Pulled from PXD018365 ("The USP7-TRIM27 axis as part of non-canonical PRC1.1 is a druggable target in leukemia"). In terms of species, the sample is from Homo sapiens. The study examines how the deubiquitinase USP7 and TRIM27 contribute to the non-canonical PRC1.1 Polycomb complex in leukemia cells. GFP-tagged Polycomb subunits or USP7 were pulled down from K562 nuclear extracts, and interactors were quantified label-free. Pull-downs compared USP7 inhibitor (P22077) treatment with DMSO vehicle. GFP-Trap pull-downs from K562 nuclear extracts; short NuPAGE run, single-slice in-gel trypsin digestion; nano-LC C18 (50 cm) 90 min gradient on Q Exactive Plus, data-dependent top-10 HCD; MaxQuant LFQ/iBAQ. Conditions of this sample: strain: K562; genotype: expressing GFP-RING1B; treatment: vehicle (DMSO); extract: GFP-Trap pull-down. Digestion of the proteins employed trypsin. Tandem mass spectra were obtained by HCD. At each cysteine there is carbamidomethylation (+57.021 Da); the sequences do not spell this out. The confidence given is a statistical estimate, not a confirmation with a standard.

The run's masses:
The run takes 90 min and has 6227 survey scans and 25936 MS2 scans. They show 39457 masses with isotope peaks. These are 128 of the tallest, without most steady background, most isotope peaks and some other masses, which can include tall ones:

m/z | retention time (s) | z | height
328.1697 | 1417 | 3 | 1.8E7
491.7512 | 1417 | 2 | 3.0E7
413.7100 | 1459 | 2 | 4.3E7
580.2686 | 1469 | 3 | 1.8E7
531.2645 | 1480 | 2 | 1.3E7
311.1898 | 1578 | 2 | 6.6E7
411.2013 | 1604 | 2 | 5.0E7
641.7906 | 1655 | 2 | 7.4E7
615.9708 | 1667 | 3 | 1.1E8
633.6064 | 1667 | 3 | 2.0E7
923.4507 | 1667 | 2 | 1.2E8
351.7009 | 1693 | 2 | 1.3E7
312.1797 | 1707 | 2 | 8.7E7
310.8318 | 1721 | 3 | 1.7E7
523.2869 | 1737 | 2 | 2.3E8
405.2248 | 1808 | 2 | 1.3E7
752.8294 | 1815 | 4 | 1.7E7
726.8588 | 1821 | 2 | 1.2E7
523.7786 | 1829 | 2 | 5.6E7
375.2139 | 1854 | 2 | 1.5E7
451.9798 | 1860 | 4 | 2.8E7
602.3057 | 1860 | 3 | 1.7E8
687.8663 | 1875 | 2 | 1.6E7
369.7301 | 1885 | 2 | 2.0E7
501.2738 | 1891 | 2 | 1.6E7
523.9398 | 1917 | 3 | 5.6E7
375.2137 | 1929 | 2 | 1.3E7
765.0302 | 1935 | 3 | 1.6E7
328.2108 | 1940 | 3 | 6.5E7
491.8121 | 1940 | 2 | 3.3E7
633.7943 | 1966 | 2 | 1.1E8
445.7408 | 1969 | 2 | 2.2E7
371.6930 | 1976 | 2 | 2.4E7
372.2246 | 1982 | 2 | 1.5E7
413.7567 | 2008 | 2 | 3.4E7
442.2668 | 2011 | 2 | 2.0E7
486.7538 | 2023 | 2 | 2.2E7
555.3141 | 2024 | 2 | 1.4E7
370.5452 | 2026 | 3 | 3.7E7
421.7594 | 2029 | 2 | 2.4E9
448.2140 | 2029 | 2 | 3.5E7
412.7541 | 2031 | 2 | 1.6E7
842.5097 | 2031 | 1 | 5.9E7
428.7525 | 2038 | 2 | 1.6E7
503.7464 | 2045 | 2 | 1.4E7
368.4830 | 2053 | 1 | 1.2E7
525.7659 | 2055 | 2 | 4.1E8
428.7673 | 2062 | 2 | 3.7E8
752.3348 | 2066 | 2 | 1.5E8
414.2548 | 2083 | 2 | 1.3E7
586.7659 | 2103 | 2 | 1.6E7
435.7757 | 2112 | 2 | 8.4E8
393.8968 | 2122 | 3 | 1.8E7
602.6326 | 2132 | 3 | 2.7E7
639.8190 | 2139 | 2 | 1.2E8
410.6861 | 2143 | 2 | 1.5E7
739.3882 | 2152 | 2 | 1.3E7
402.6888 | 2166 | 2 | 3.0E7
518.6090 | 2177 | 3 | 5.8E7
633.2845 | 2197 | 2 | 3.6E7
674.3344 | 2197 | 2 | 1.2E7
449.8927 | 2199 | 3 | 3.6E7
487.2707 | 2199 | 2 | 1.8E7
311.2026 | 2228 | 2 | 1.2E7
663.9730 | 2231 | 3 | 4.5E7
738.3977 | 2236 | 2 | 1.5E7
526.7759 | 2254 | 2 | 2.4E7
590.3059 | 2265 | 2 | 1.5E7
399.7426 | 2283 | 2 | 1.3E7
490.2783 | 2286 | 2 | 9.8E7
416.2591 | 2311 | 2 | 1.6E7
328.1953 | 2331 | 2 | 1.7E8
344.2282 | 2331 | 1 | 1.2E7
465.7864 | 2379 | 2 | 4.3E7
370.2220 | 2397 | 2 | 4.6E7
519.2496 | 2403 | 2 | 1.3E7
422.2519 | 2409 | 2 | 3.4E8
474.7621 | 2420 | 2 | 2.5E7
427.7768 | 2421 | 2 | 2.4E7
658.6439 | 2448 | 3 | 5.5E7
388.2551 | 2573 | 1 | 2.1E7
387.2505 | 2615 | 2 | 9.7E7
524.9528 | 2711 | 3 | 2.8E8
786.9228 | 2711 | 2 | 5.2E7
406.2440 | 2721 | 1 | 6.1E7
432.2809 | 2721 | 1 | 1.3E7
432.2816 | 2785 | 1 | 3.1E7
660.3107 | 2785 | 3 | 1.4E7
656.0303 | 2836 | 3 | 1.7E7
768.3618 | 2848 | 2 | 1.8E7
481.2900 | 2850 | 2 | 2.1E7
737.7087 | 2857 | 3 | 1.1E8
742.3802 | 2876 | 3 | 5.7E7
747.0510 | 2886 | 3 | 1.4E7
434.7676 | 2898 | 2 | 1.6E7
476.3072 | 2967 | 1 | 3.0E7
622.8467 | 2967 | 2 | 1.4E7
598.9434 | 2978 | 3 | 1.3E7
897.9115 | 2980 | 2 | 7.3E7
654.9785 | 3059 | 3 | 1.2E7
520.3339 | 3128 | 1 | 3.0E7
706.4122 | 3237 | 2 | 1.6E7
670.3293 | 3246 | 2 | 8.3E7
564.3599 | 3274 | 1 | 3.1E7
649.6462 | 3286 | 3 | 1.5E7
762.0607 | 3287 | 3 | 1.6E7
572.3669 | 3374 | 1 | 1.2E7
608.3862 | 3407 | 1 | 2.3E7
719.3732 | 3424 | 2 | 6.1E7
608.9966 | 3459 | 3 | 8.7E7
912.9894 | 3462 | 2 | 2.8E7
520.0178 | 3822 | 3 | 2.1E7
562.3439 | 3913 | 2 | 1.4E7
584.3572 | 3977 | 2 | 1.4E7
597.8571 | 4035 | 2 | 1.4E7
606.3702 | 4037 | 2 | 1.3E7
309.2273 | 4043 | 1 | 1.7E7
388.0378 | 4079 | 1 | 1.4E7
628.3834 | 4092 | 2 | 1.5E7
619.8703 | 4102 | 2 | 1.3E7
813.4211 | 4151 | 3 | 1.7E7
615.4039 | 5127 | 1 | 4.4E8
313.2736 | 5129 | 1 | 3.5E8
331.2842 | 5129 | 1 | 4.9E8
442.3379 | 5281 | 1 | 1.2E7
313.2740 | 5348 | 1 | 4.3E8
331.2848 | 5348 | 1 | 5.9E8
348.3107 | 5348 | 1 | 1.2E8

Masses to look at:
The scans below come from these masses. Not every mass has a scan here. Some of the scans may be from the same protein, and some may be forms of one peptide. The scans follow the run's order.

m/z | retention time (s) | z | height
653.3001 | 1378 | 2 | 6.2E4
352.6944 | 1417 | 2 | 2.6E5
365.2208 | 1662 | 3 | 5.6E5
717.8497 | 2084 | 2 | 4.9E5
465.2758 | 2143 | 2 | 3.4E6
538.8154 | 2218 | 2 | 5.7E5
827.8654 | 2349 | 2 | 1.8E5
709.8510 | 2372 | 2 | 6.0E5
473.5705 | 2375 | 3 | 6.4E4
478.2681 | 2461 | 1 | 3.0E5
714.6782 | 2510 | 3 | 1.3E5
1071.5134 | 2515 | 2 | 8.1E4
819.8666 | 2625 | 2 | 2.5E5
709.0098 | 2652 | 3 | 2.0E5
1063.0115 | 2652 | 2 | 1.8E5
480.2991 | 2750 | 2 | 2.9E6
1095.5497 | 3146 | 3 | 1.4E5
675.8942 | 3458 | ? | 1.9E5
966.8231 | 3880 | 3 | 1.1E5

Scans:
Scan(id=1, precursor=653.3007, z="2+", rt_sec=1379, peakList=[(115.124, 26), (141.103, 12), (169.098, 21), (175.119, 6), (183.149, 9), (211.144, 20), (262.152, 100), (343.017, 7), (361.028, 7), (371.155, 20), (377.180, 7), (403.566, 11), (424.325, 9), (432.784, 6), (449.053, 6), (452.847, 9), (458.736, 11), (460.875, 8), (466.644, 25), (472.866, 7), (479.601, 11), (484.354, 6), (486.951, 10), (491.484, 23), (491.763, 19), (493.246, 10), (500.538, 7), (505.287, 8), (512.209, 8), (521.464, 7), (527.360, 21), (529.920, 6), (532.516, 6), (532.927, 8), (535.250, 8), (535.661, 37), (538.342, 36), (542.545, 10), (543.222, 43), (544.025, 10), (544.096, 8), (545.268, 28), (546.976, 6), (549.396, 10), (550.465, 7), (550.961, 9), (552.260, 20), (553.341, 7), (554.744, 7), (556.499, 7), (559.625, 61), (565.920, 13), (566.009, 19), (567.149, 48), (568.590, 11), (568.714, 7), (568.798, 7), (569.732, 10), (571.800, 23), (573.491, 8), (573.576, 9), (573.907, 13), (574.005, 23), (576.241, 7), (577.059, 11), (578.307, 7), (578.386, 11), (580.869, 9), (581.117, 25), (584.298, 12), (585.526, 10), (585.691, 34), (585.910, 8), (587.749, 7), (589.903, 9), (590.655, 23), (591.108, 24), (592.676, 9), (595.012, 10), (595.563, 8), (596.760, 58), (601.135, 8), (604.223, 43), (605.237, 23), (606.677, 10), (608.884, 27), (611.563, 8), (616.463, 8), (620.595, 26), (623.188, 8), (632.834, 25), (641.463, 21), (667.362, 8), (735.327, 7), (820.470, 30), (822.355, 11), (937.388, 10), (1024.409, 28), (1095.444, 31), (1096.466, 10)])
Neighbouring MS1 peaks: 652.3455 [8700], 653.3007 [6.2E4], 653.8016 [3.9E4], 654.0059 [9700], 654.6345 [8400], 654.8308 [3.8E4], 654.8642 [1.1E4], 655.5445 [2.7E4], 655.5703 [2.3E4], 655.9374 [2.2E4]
Fragment annotation: y1 at 175.119, y2 at 262.152, y3 at 377.180, y5 at 535.250, y7 at 735.327, y8 at 822.355, y9 at 937.388, y10 at 1024.409, y11 at 1095.444, y12^2 at 596.760, b2 at 211.144, y12-18^2 at 587.749, a2 at 183.149
Proposed sequence: LPASDSAEASN(deam)SR
Confidence: very high

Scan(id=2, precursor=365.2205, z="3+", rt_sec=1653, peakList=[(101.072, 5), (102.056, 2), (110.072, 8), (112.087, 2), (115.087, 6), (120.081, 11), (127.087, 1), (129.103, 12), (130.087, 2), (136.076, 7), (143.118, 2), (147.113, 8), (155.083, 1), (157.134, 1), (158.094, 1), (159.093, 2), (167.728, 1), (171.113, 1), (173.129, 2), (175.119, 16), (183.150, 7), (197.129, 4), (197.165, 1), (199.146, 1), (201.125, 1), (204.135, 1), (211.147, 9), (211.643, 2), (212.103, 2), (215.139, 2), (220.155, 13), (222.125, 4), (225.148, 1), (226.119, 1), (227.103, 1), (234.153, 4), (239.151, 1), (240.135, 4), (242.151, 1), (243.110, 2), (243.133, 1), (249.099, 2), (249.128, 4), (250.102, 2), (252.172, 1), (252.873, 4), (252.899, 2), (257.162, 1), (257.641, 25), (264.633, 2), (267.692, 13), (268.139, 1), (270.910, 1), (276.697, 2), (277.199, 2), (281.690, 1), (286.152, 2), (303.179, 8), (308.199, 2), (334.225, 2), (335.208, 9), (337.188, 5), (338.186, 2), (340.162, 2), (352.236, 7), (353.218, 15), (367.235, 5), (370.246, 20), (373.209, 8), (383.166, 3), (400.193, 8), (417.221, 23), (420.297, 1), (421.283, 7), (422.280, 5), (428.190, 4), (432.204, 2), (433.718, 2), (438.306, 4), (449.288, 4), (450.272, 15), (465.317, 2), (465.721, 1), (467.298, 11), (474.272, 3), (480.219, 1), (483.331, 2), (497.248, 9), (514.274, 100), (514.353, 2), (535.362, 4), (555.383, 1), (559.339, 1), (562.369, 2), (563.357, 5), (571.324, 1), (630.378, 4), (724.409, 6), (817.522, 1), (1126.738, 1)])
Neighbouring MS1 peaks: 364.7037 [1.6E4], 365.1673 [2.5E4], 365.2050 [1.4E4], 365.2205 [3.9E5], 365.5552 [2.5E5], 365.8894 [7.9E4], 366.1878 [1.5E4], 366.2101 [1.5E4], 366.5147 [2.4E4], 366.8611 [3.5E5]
Fragment annotation: y1 at 175.119, y2 at 303.179, y3 at 417.221, y4 at 514.274, y4^2 at 257.641, y6 at 724.409, b2 at 257.162, b3 at 370.246, b4 at 467.298, b4^2 at 234.153, y1-17 at 158.094, y2-17 at 286.152, y3-17 at 400.193, y4-17 at 497.248, y4-17^2 at 249.128, b2-18 at 239.151, b2-17 at 240.135, b3-18 at 352.236, b3-17 at 353.218, b4-18 at 449.288, b4-17 at 450.272, b4-18^2 at 225.148, b5-18 at 562.369, b5-17 at 563.357, b5-18^2 at 281.690, a1 at 101.072, internal PN at 212.103, internal NQ at 243.110, internal PLP at 308.199, internal PNQ at 340.162, internal LPLP at 421.283, R-17 immonium at 112.087
Proposed sequence: QKLPLPNQR
Confidence: very high

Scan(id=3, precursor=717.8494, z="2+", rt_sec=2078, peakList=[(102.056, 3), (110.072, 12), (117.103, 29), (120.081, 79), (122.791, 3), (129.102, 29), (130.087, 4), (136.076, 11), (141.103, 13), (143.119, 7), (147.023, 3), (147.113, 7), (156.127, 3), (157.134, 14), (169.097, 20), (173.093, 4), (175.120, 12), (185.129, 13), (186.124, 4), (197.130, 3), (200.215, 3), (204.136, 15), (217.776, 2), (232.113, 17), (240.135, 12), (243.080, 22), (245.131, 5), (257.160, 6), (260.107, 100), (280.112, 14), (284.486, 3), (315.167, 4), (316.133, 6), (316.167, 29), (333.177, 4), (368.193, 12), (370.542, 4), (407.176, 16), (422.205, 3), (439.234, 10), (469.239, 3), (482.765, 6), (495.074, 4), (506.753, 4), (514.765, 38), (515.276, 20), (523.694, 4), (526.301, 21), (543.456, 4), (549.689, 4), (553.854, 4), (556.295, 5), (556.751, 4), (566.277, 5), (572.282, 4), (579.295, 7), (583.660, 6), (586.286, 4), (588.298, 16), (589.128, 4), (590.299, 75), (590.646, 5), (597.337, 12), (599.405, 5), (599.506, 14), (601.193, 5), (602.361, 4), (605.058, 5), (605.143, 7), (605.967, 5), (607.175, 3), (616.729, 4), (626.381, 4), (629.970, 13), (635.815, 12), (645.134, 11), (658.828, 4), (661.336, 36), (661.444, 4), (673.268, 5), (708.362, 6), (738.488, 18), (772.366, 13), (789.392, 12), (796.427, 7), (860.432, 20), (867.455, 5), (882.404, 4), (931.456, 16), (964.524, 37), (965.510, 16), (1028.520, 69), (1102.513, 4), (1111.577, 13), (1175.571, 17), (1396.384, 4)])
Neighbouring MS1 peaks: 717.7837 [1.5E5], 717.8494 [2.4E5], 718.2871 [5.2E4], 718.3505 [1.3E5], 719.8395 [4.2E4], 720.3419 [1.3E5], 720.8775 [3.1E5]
Fragment annotation: y1 at 147.113, y3 at 422.205, y5 at 590.299, y6 at 661.336, y7 at 789.392, y8 at 860.432, y10 at 1028.520, y10^2 at 514.765, y11^2 at 588.298, b2 at 260.107, b3 at 407.176, y1-18 at 129.102, y1-17 at 130.087, y2-18 at 257.160, y5-64 at 526.301, y6-64 at 597.337, y7-17 at 772.366, y8-64 at 796.427, y10-64 at 964.524, y10-64^2 at 482.765, y11-64^2 at 556.295, a2 at 232.113, internal PA-28 at 141.103, internal PA at 169.097, internal PAA at 240.135, internal FP at 245.131, internal PAM(ox) at 316.133, internal FPA at 316.167, internal PAAQ at 368.193, internal PAAQA at 439.234, F immonium at 120.081
Proposed sequence: VCFPAAQAPAM(ox)QK
Confidence: very high

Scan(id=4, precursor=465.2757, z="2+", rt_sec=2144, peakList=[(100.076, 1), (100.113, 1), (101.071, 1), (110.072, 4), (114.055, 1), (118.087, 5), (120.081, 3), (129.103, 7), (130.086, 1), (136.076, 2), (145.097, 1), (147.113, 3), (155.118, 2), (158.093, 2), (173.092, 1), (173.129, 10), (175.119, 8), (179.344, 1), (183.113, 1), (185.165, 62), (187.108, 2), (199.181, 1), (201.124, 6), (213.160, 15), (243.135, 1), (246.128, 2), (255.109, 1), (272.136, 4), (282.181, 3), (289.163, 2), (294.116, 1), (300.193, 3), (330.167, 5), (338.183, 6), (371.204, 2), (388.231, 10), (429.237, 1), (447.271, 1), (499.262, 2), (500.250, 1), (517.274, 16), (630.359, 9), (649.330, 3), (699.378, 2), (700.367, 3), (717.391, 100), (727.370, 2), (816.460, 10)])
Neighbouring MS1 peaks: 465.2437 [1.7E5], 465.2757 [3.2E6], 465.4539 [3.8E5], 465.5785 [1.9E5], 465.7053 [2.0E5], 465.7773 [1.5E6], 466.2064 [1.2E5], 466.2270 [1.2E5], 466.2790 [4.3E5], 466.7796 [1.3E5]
Fragment annotation: y1 at 175.119, y2 at 289.163, y3 at 388.231, y4 at 517.274, y5 at 630.359, y6 at 717.391, y7 at 816.460, b2 at 213.160, b3 at 300.193, y1-17 at 158.093, y2-17 at 272.136, y3-17 at 371.204, y4-18 at 499.262, y4-17 at 500.250, y6-18 at 699.378, y6-17 at 700.367, b3-18 at 282.181, a2 at 185.165, internal SL-28 at 173.129, internal SL-18 at 183.113, internal VS at 187.108, internal SL at 201.124, internal LE at 243.135, internal SLE at 330.167, internal VSLE at 429.237
Proposed sequence: LVSLEVNR
Confidence: very high

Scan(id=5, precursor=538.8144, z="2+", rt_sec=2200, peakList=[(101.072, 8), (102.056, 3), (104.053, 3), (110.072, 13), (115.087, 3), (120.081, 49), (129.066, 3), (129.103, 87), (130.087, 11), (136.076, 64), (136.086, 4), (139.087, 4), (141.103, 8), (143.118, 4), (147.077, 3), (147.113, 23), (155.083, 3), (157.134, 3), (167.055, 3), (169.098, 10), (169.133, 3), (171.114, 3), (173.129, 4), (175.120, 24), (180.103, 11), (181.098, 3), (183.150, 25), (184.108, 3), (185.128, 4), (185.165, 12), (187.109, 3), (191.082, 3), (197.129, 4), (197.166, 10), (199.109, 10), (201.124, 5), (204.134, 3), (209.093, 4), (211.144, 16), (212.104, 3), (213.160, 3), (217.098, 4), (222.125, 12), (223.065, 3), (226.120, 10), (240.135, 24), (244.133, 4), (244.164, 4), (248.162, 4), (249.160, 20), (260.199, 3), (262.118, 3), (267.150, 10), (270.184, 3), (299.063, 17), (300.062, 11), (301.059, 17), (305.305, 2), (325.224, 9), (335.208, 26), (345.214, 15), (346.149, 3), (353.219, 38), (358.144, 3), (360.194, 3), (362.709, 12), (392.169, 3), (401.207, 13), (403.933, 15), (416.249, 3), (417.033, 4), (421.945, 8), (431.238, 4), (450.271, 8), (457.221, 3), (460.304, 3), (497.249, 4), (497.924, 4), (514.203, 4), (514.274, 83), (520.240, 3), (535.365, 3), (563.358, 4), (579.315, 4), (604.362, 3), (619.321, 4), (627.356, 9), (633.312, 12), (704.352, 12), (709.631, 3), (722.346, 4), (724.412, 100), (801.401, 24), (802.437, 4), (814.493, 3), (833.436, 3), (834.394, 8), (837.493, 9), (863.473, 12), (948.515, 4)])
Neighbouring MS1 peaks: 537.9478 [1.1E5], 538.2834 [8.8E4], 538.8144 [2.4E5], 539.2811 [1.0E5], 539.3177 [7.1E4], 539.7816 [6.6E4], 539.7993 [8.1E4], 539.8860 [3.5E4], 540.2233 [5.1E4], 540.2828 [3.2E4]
Against scan 2, this peptide measures about 17.03 Da lighter. The peaks in common include scan 2's y1, y4 and y6. Moved by the same mass: that scan's b2 to 240.135, b3 to 353.219, b4 to 450.271.
Fragment annotation: y1 at 175.120, y4 at 514.274, y5 at 627.356, y6 at 724.412, y6^2 at 362.709, y7 at 837.493, b2 at 240.135, b3 at 353.219, b4 at 450.271, b5 at 563.358, y4-17 at 497.249, b2-18 at 222.125, b3-18 at 335.208, a3 at 325.224, Q immonium at 101.072
Proposed sequence: (pyro)-QKLPLPNQR
Confidence: very high

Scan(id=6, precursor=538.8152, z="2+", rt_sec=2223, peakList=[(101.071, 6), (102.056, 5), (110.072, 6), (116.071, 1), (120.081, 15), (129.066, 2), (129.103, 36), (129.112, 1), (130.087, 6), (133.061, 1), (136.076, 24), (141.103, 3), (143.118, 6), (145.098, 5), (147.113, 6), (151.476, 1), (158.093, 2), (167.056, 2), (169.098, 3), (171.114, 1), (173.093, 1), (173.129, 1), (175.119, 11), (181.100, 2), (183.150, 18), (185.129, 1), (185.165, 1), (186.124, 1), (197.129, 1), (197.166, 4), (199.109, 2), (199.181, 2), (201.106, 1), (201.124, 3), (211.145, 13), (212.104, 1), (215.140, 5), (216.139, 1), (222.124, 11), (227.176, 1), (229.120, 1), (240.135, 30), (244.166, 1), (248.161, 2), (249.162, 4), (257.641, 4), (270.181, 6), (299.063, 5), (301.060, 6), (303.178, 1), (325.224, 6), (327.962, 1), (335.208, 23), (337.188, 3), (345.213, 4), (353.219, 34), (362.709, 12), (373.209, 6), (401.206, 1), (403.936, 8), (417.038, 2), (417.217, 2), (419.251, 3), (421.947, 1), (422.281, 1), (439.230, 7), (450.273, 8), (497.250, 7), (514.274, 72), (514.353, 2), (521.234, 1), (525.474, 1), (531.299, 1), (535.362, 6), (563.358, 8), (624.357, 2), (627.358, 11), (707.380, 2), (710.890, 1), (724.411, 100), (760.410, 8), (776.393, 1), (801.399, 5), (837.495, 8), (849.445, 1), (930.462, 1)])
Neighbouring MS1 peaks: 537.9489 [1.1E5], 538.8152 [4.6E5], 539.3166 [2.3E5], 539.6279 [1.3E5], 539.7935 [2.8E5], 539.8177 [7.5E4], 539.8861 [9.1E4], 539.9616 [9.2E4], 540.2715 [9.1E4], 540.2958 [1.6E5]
Same precursor as scan 5 and at about the same time. The peaks in common include scan 5's b4, b5, y1, y4, y5, y6, y6^2 and y7.
Fragment annotation: y1 at 175.119, y2 at 303.178, y3 at 417.217, y4 at 514.274, y4^2 at 257.641, y5 at 627.358, y6 at 724.411, y6^2 at 362.709, y7 at 837.495, y7^2 at 419.251, b2 at 240.135, b3 at 353.219, b4 at 450.273, b5 at 563.358, y1-17 at 158.093, y4-17 at 497.250, y6-17 at 707.380, b2-18 at 222.124, b3-18 at 335.208, a3 at 325.224, a5 at 535.362, internal LP-28 at 183.150, internal LP at 211.145, internal PN at 212.104, Q immonium at 101.071, R immonium at 129.112
Proposed sequence: (pyro)-QKLPLPNQR
Confidence: very high

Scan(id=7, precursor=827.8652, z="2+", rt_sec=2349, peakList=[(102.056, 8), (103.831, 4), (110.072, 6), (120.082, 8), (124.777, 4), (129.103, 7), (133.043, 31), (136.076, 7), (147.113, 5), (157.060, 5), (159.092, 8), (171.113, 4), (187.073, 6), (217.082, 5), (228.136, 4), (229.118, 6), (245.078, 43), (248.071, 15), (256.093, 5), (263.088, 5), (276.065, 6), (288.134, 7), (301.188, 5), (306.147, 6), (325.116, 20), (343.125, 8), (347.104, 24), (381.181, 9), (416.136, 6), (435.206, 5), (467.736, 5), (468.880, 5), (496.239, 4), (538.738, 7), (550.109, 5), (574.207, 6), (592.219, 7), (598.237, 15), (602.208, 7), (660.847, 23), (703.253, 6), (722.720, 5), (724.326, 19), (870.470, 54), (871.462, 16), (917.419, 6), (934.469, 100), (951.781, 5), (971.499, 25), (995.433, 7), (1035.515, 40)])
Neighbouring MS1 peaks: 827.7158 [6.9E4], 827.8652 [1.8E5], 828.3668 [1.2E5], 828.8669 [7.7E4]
Fragment annotation: y1 at 147.113, y3 at 381.181, y6 at 724.326, y8 at 934.469, y8^2 at 467.736, y9 at 1035.515, b2 at 187.073, b3 at 347.104, y1-18 at 129.103, y8-64 at 870.470, b5-18 at 602.208, b6-18 at 703.253, C(cam) immonium at 133.043, W immonium at 159.092
Proposed sequence: ADCSWTPLNTQM(ox)SK
Confidence: very high

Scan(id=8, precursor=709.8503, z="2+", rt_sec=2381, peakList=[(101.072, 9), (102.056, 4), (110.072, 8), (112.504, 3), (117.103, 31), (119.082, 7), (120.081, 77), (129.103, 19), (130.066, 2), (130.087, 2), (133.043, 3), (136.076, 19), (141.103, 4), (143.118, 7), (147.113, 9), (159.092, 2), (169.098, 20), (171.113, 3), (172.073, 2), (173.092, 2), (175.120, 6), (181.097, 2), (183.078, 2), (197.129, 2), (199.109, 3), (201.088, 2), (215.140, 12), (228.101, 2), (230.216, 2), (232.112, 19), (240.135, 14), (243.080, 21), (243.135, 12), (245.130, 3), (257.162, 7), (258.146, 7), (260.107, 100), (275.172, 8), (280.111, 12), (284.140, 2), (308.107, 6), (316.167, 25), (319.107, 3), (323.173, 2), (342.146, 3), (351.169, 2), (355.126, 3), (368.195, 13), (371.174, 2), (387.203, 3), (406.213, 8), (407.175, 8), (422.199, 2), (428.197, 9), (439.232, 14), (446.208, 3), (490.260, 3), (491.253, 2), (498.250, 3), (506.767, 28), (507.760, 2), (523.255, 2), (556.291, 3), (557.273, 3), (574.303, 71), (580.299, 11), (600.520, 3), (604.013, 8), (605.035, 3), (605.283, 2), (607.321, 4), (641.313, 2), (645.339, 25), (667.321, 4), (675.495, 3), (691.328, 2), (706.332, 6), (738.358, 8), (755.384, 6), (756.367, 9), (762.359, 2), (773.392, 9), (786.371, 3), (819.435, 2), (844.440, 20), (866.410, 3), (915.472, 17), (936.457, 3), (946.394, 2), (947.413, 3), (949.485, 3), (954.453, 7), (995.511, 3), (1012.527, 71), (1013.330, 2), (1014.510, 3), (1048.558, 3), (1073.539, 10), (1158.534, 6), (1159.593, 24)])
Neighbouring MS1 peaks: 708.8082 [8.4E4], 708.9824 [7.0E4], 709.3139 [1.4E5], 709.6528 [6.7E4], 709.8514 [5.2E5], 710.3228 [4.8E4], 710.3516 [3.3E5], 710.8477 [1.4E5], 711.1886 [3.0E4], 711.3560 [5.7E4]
Relative to scan 3, the neutral mass is about 16.00 Da lighter. Shared peaks include that scan's b2, b3 and y1. Moved by the same mass: that scan's y3 to 406.213, y5 to 574.303, y6 to 645.339, y7 to 773.392, y8 to 844.440.
Fragment annotation: y1 at 147.113, y2 at 275.172, y3 at 406.213, y5 at 574.303, y6 at 645.339, y6^2 at 323.173, y7 at 773.392, y7^2 at 387.203, y8 at 844.440, y9 at 915.472, y10 at 1012.527, y10^2 at 506.767, y11 at 1159.593, y11^2 at 580.299, b2 at 260.107, b3 at 407.175, y1-18 at 129.103, y1-17 at 130.087, y2-18 at 257.162, y2-17 at 258.146, y5-17 at 557.273, y7-17 at 756.367, y10-17^2 at 498.250, a2 at 232.112, internal PA-28 at 141.103, internal PA at 169.098, internal PAA at 240.135, internal FP at 245.130, internal CF-28 at 280.111, internal CF at 308.107, internal FPA at 316.167, internal PAAQ at 368.195, internal APAM at 371.174, internal PAMQ at 428.197, internal PAAQA at 439.232, Q immonium at 101.072, F immonium at 120.081, C(cam) immonium at 133.043
Proposed sequence: VCFPAAQAPAMQK
Confidence: very high

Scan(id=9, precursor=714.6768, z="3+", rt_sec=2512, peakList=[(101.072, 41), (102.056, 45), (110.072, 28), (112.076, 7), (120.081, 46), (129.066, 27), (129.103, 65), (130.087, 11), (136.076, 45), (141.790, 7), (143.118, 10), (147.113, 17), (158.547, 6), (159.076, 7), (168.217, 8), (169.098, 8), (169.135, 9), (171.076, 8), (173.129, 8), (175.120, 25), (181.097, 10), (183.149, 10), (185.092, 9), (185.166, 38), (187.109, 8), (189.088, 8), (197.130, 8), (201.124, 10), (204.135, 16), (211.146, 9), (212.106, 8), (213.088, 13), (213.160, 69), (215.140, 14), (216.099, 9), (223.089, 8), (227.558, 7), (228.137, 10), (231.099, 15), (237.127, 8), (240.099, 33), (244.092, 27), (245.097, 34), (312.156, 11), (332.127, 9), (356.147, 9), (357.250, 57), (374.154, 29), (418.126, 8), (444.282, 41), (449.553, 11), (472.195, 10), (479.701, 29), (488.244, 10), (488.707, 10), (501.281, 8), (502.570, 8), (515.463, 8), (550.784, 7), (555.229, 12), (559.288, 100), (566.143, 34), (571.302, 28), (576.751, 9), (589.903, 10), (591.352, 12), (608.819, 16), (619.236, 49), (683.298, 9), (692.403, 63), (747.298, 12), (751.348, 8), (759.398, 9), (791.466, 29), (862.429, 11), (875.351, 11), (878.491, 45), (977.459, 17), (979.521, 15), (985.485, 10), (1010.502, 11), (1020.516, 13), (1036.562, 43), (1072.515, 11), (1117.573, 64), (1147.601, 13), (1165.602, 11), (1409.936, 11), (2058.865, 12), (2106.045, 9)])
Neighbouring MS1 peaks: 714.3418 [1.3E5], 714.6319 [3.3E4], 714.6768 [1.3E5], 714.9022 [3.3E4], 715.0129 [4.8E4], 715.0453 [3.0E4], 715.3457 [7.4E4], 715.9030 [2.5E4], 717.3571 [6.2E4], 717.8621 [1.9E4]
Fragment annotation: y1 at 147.113, y3 at 357.250, y4 at 444.282, y5 at 591.352, y6 at 692.403, y7 at 791.466, y8 at 878.491, y10 at 1036.562, y11 at 1165.602, b2 at 245.097, b3 at 332.127, b6 at 619.236, b7 at 747.298, b8 at 875.351, y1-18 at 129.103, y1-17 at 130.087, y11-18 at 1147.601, b2-64 at 181.097, b5-18 at 472.195, b7-64 at 683.298, Q immonium at 101.072, E immonium at 102.056, F immonium at 120.081
Proposed sequence: M(ox)PSGTEQQTEGTSVTFSPLK picked at isotope +1
Confidence: very high

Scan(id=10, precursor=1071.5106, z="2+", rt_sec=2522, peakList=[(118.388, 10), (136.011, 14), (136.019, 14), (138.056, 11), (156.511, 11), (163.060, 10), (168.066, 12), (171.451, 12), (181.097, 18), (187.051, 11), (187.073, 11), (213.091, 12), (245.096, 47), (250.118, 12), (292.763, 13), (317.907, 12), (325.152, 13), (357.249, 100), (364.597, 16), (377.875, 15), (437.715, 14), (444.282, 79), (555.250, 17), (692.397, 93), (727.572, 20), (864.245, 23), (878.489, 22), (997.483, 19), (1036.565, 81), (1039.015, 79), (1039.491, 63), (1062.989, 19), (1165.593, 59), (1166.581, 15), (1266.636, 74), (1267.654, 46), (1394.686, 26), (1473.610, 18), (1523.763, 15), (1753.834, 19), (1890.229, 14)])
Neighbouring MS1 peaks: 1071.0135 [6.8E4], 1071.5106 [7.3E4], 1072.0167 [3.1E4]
Fragment annotation: y3 at 357.249, y4 at 444.282, y6 at 692.397, y8 at 878.489, y10 at 1036.565, y11 at 1165.593, y12 at 1266.636, y19^2 at 997.483, b2 at 245.096, b2-64 at 181.097, b4-64 at 325.152, internal EG at 187.073
Proposed sequence: M(ox)PSGTEQQTEGTSVTFSPLK picked at isotope +1
Confidence: high

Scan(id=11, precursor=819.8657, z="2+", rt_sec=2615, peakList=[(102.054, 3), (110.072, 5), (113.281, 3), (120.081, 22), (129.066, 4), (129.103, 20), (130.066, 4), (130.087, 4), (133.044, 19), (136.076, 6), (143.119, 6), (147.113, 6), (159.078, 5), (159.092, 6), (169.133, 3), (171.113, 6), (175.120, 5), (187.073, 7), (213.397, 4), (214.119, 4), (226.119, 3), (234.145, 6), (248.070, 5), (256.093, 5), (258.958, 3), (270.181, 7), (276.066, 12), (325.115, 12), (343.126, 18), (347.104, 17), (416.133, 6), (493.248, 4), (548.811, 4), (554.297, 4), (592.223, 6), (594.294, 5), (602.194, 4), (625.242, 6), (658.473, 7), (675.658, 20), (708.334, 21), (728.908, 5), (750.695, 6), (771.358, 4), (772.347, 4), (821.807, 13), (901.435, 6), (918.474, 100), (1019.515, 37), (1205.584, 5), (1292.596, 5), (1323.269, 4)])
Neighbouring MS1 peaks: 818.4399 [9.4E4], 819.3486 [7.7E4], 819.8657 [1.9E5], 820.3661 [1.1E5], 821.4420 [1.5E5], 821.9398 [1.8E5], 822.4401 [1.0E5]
Relative to scan 7, this peptide measures about 16.00 Da lighter. Recurring here: that scan's b2, b3 and y1. Shifted by that mass: that scan's y6 to 708.334, y8 to 918.474, y9 to 1019.515.
Fragment annotation: y1 at 147.113, y2 at 234.145, y4 at 493.248, y5 at 594.294, y6 at 708.334, y8 at 918.474, y9 at 1019.515, y10 at 1205.584, b2 at 187.073, b3 at 347.104, y1-18 at 129.103, y1-17 at 130.087, y8-17 at 901.435, b5-18 at 602.194, a2 at 159.078, internal CS at 248.070, internal DC at 276.066, internal PLNTQ at 554.297, C(cam) immonium at 133.044, W immonium at 159.092
Proposed sequence: ADCSWTPLNTQMSK
Confidence: very high

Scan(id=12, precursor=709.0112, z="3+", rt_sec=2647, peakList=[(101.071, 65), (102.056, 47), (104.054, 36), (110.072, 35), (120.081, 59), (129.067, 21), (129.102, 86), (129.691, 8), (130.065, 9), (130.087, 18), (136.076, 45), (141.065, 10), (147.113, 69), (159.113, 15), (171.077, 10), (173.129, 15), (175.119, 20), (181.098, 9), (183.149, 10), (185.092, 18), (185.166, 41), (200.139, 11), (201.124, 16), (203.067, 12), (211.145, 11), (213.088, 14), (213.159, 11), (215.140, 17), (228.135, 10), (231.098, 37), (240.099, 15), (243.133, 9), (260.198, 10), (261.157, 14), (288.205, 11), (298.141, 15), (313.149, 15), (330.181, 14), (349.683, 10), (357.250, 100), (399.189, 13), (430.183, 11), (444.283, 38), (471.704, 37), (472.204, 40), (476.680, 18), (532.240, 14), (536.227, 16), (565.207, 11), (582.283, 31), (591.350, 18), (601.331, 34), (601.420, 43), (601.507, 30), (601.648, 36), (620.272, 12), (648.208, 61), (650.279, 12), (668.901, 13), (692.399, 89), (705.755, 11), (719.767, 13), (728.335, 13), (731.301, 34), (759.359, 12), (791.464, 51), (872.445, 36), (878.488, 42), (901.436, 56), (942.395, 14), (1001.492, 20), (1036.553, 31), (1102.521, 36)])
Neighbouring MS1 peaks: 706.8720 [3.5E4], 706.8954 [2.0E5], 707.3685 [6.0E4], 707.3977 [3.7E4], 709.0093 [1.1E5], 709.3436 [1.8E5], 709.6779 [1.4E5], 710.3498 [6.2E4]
Fragment annotation: y1 at 147.113, y2 at 260.198, y3 at 357.250, y4 at 444.283, y5 at 591.350, y6 at 692.399, y7 at 791.464, y8 at 878.488, y10 at 1036.553, b7 at 731.301, y1-18 at 129.102, y1-17 at 130.087, b9-18 at 942.395, internal PSGTE at 472.204, Q immonium at 101.071, E immonium at 102.056, M immonium at 104.054, F immonium at 120.081
Proposed sequence: MPSGTEQQTEGTSVTFSPLK
Confidence: very high

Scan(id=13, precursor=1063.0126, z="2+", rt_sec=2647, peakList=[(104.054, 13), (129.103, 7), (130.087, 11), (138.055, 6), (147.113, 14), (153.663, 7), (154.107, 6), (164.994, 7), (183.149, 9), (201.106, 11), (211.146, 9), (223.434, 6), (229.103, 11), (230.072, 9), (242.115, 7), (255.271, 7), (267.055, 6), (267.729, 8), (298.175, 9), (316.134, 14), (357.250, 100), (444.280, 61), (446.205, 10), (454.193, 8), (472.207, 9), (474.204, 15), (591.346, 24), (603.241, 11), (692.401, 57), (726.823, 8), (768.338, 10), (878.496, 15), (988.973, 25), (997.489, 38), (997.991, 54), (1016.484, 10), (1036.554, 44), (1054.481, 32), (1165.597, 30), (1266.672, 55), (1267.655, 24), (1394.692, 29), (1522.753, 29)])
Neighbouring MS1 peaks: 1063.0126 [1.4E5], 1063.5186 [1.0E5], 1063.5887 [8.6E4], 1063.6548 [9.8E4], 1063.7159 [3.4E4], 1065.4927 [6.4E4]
Same neutral mass as scan 12, at another charge and at about the same time. Recurring here: scan 12's y1, y3, y4, y5, y6, y8 and y10.
Fragment annotation: y1 at 147.113, y3 at 357.250, y4 at 444.280, y5 at 591.346, y6 at 692.401, y8 at 878.496, y10 at 1036.554, y11 at 1165.597, y12 at 1266.672, y13 at 1394.692, y14 at 1522.753, y19^2 at 997.489, b2 at 229.103, b3 at 316.134, b5 at 474.204, b6 at 603.241, y1-18 at 129.103, y1-17 at 130.087, y19-17^2 at 988.973, a2 at 201.106, a5 at 446.205, parent-17^2 at 1054.481, internal PSG at 242.115, internal SPL at 298.175, M immonium at 104.054, y19^2 13C at 997.991
Proposed sequence: MPSGTEQQTEGTSVTFSPLK
Confidence: very high

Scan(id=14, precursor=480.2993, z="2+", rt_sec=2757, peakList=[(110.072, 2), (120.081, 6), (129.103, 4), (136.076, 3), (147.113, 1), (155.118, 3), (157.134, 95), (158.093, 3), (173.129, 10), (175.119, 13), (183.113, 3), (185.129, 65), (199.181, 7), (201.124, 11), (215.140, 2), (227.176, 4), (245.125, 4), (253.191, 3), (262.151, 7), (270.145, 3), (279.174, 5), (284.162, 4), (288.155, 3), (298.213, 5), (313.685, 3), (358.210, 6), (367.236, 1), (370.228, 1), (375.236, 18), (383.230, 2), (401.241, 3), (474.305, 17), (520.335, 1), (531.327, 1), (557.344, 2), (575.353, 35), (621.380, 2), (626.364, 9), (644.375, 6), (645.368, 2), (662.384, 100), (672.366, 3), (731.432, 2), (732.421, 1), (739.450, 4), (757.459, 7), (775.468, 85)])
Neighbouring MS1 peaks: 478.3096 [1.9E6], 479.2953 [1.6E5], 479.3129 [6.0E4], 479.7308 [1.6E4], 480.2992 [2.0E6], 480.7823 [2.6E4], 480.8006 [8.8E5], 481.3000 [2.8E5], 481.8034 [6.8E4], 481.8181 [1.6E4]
Fragment annotation: y1 at 175.119, y2 at 262.151, y3 at 375.236, y4 at 474.305, y5 at 575.353, y6 at 662.384, y7 at 775.468, b2 at 185.129, b3 at 298.213, y1-17 at 158.093, y2-17 at 245.125, y3-17 at 358.210, y5-18 at 557.344, y5-18^2 at 279.174, y6-18 at 644.375, y7-18 at 757.459, b4-18 at 367.236, a2 at 157.134, internal LS-28 at 173.129, internal LS-18 at 183.113, internal LL-28 at 199.181, internal LS at 201.124, internal LL at 227.176, internal STV-18 at 270.145, internal STV at 288.155, internal LSTV at 401.241
Proposed sequence: ALLSTVLSR
Confidence: very high

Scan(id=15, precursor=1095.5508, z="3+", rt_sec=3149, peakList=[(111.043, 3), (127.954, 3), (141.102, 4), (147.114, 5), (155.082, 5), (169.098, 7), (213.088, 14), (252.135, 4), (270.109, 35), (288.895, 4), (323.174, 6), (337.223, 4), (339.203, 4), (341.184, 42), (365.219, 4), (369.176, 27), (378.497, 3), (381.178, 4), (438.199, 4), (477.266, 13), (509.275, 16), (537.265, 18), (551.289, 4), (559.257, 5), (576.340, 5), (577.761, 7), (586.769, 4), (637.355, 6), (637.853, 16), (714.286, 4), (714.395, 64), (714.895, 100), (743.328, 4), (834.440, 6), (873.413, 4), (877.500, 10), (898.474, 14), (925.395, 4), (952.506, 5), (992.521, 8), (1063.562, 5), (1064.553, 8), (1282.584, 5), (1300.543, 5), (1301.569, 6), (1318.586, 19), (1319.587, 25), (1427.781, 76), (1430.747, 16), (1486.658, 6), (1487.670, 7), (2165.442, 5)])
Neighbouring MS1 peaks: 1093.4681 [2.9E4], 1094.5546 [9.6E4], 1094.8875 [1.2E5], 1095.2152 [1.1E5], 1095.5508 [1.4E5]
Fragment annotation: y1 at 147.114, y5 at 477.266, y6 at 576.340, y9 at 877.500, y10 at 992.521, y11 at 1063.562, y13^2 at 637.355, y15 at 1427.781, y15^2 at 714.395, y19^2 at 898.474, b5 at 559.257, b7 at 743.328, b13 at 1318.586, b15 at 1486.658, b13-17 at 1301.569, internal PGP at 252.135, internal PDG at 270.109, internal GPLA at 339.203, internal PGPL at 365.219, internal PDGV at 369.176, internal PAPD at 381.178, internal PAPDG at 438.199, internal PAPDGV at 537.265, y13^2 13C at 637.853, y15^2 13C at 714.895, b13 13C at 1319.587, b15 13C at 1487.670
Proposed sequence: LPCTSPSGSTTTQPAPDGVPGPLADTSLVTASAK picked at isotope +3
Confidence: moderate
Could also be: LPCTSPSGSTTTQ(deam)PAPDGVPGPLADTSLVTASAK picked at isotope +2 (very low)

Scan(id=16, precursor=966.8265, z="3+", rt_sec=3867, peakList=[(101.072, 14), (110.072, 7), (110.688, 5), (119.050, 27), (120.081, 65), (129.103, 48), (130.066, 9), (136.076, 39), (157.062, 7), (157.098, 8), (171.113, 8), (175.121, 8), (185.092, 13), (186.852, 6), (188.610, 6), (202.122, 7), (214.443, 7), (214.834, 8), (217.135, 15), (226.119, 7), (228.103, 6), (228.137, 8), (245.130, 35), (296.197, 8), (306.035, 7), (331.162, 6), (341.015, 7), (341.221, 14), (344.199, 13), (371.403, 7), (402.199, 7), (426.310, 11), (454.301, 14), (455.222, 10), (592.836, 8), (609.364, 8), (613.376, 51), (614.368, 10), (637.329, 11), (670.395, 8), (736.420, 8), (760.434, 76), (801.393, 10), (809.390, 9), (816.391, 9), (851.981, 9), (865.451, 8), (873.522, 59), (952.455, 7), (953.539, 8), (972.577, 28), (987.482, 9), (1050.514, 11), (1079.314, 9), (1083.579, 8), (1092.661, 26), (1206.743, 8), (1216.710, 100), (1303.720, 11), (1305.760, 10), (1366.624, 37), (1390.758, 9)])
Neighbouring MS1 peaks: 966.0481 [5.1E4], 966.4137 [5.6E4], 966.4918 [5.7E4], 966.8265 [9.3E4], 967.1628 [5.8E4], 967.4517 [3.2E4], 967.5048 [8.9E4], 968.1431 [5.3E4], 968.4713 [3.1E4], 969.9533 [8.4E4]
Fragment annotation: y1 at 175.121, y5 at 613.376, y6 at 760.434, y7 at 873.522, y8 at 972.577, y10 at 1216.710, y11 at 1303.720, y12 at 1390.758, b3 at 331.162, b4 at 402.199, b2-18 at 185.092, b5-18 at 455.222, internal LG at 171.113, internal PF-28 at 217.135, internal PF at 245.130, internal PFV at 344.199, Q immonium at 101.072, F immonium at 120.081
Proposed sequence: TTQAAGGNVTSCLGSTSSPFVIFPEIVR picked at isotope +2
Confidence: high

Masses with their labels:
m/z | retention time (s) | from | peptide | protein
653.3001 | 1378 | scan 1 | LPASDSAEASN(deam)SR | BCORL1
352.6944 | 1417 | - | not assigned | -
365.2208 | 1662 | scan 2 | QKLPLPNQR | BCORL1
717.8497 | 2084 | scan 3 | VCFPAAQAPAM(ox)QK | BCORL1
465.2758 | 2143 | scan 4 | LVSLEVNR | BCORL1
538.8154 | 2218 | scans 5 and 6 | (pyro)-QKLPLPNQR | BCORL1
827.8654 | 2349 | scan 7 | ADCSWTPLNTQM(ox)SK | BCORL1
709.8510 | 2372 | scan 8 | VCFPAAQAPAMQK | BCORL1
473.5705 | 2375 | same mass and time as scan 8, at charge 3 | VCFPAAQAPAMQK | BCORL1
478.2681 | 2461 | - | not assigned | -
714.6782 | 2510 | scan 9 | M(ox)PSGTEQQTEGTSVTFSPLK picked at isotope +1 | BCORL1
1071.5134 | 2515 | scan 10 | M(ox)PSGTEQQTEGTSVTFSPLK picked at isotope +1 | BCORL1
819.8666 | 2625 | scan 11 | ADCSWTPLNTQMSK | BCORL1
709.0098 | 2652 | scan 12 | MPSGTEQQTEGTSVTFSPLK | BCORL1
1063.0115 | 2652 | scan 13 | MPSGTEQQTEGTSVTFSPLK | BCORL1
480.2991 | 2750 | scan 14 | ALLSTVLSR | BCORL1
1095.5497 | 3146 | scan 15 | LPCTSPSGSTTTQPAPDGVPGPLADTSLVTASAK picked at isotope +3 (uncertain) | BCORL1
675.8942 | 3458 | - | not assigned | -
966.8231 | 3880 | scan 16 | TTQAAGGNVTSCLGSTSSPFVIFPEIVR picked at isotope +2 | BCORL1

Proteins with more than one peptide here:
- Scans 1, 2, 3, 4, 5, 6, 7, 8, 9, 10, 11, 12, 13, 14, 15 and 16: 9 peptides of BCL-6 corepressor-like protein 1 (BCORL1, Q5H9F3). These scans cover residues 124-150, 420-432, 518-559, 583-602, 631-639, 656-664 and 668-695 of its 1785 residues.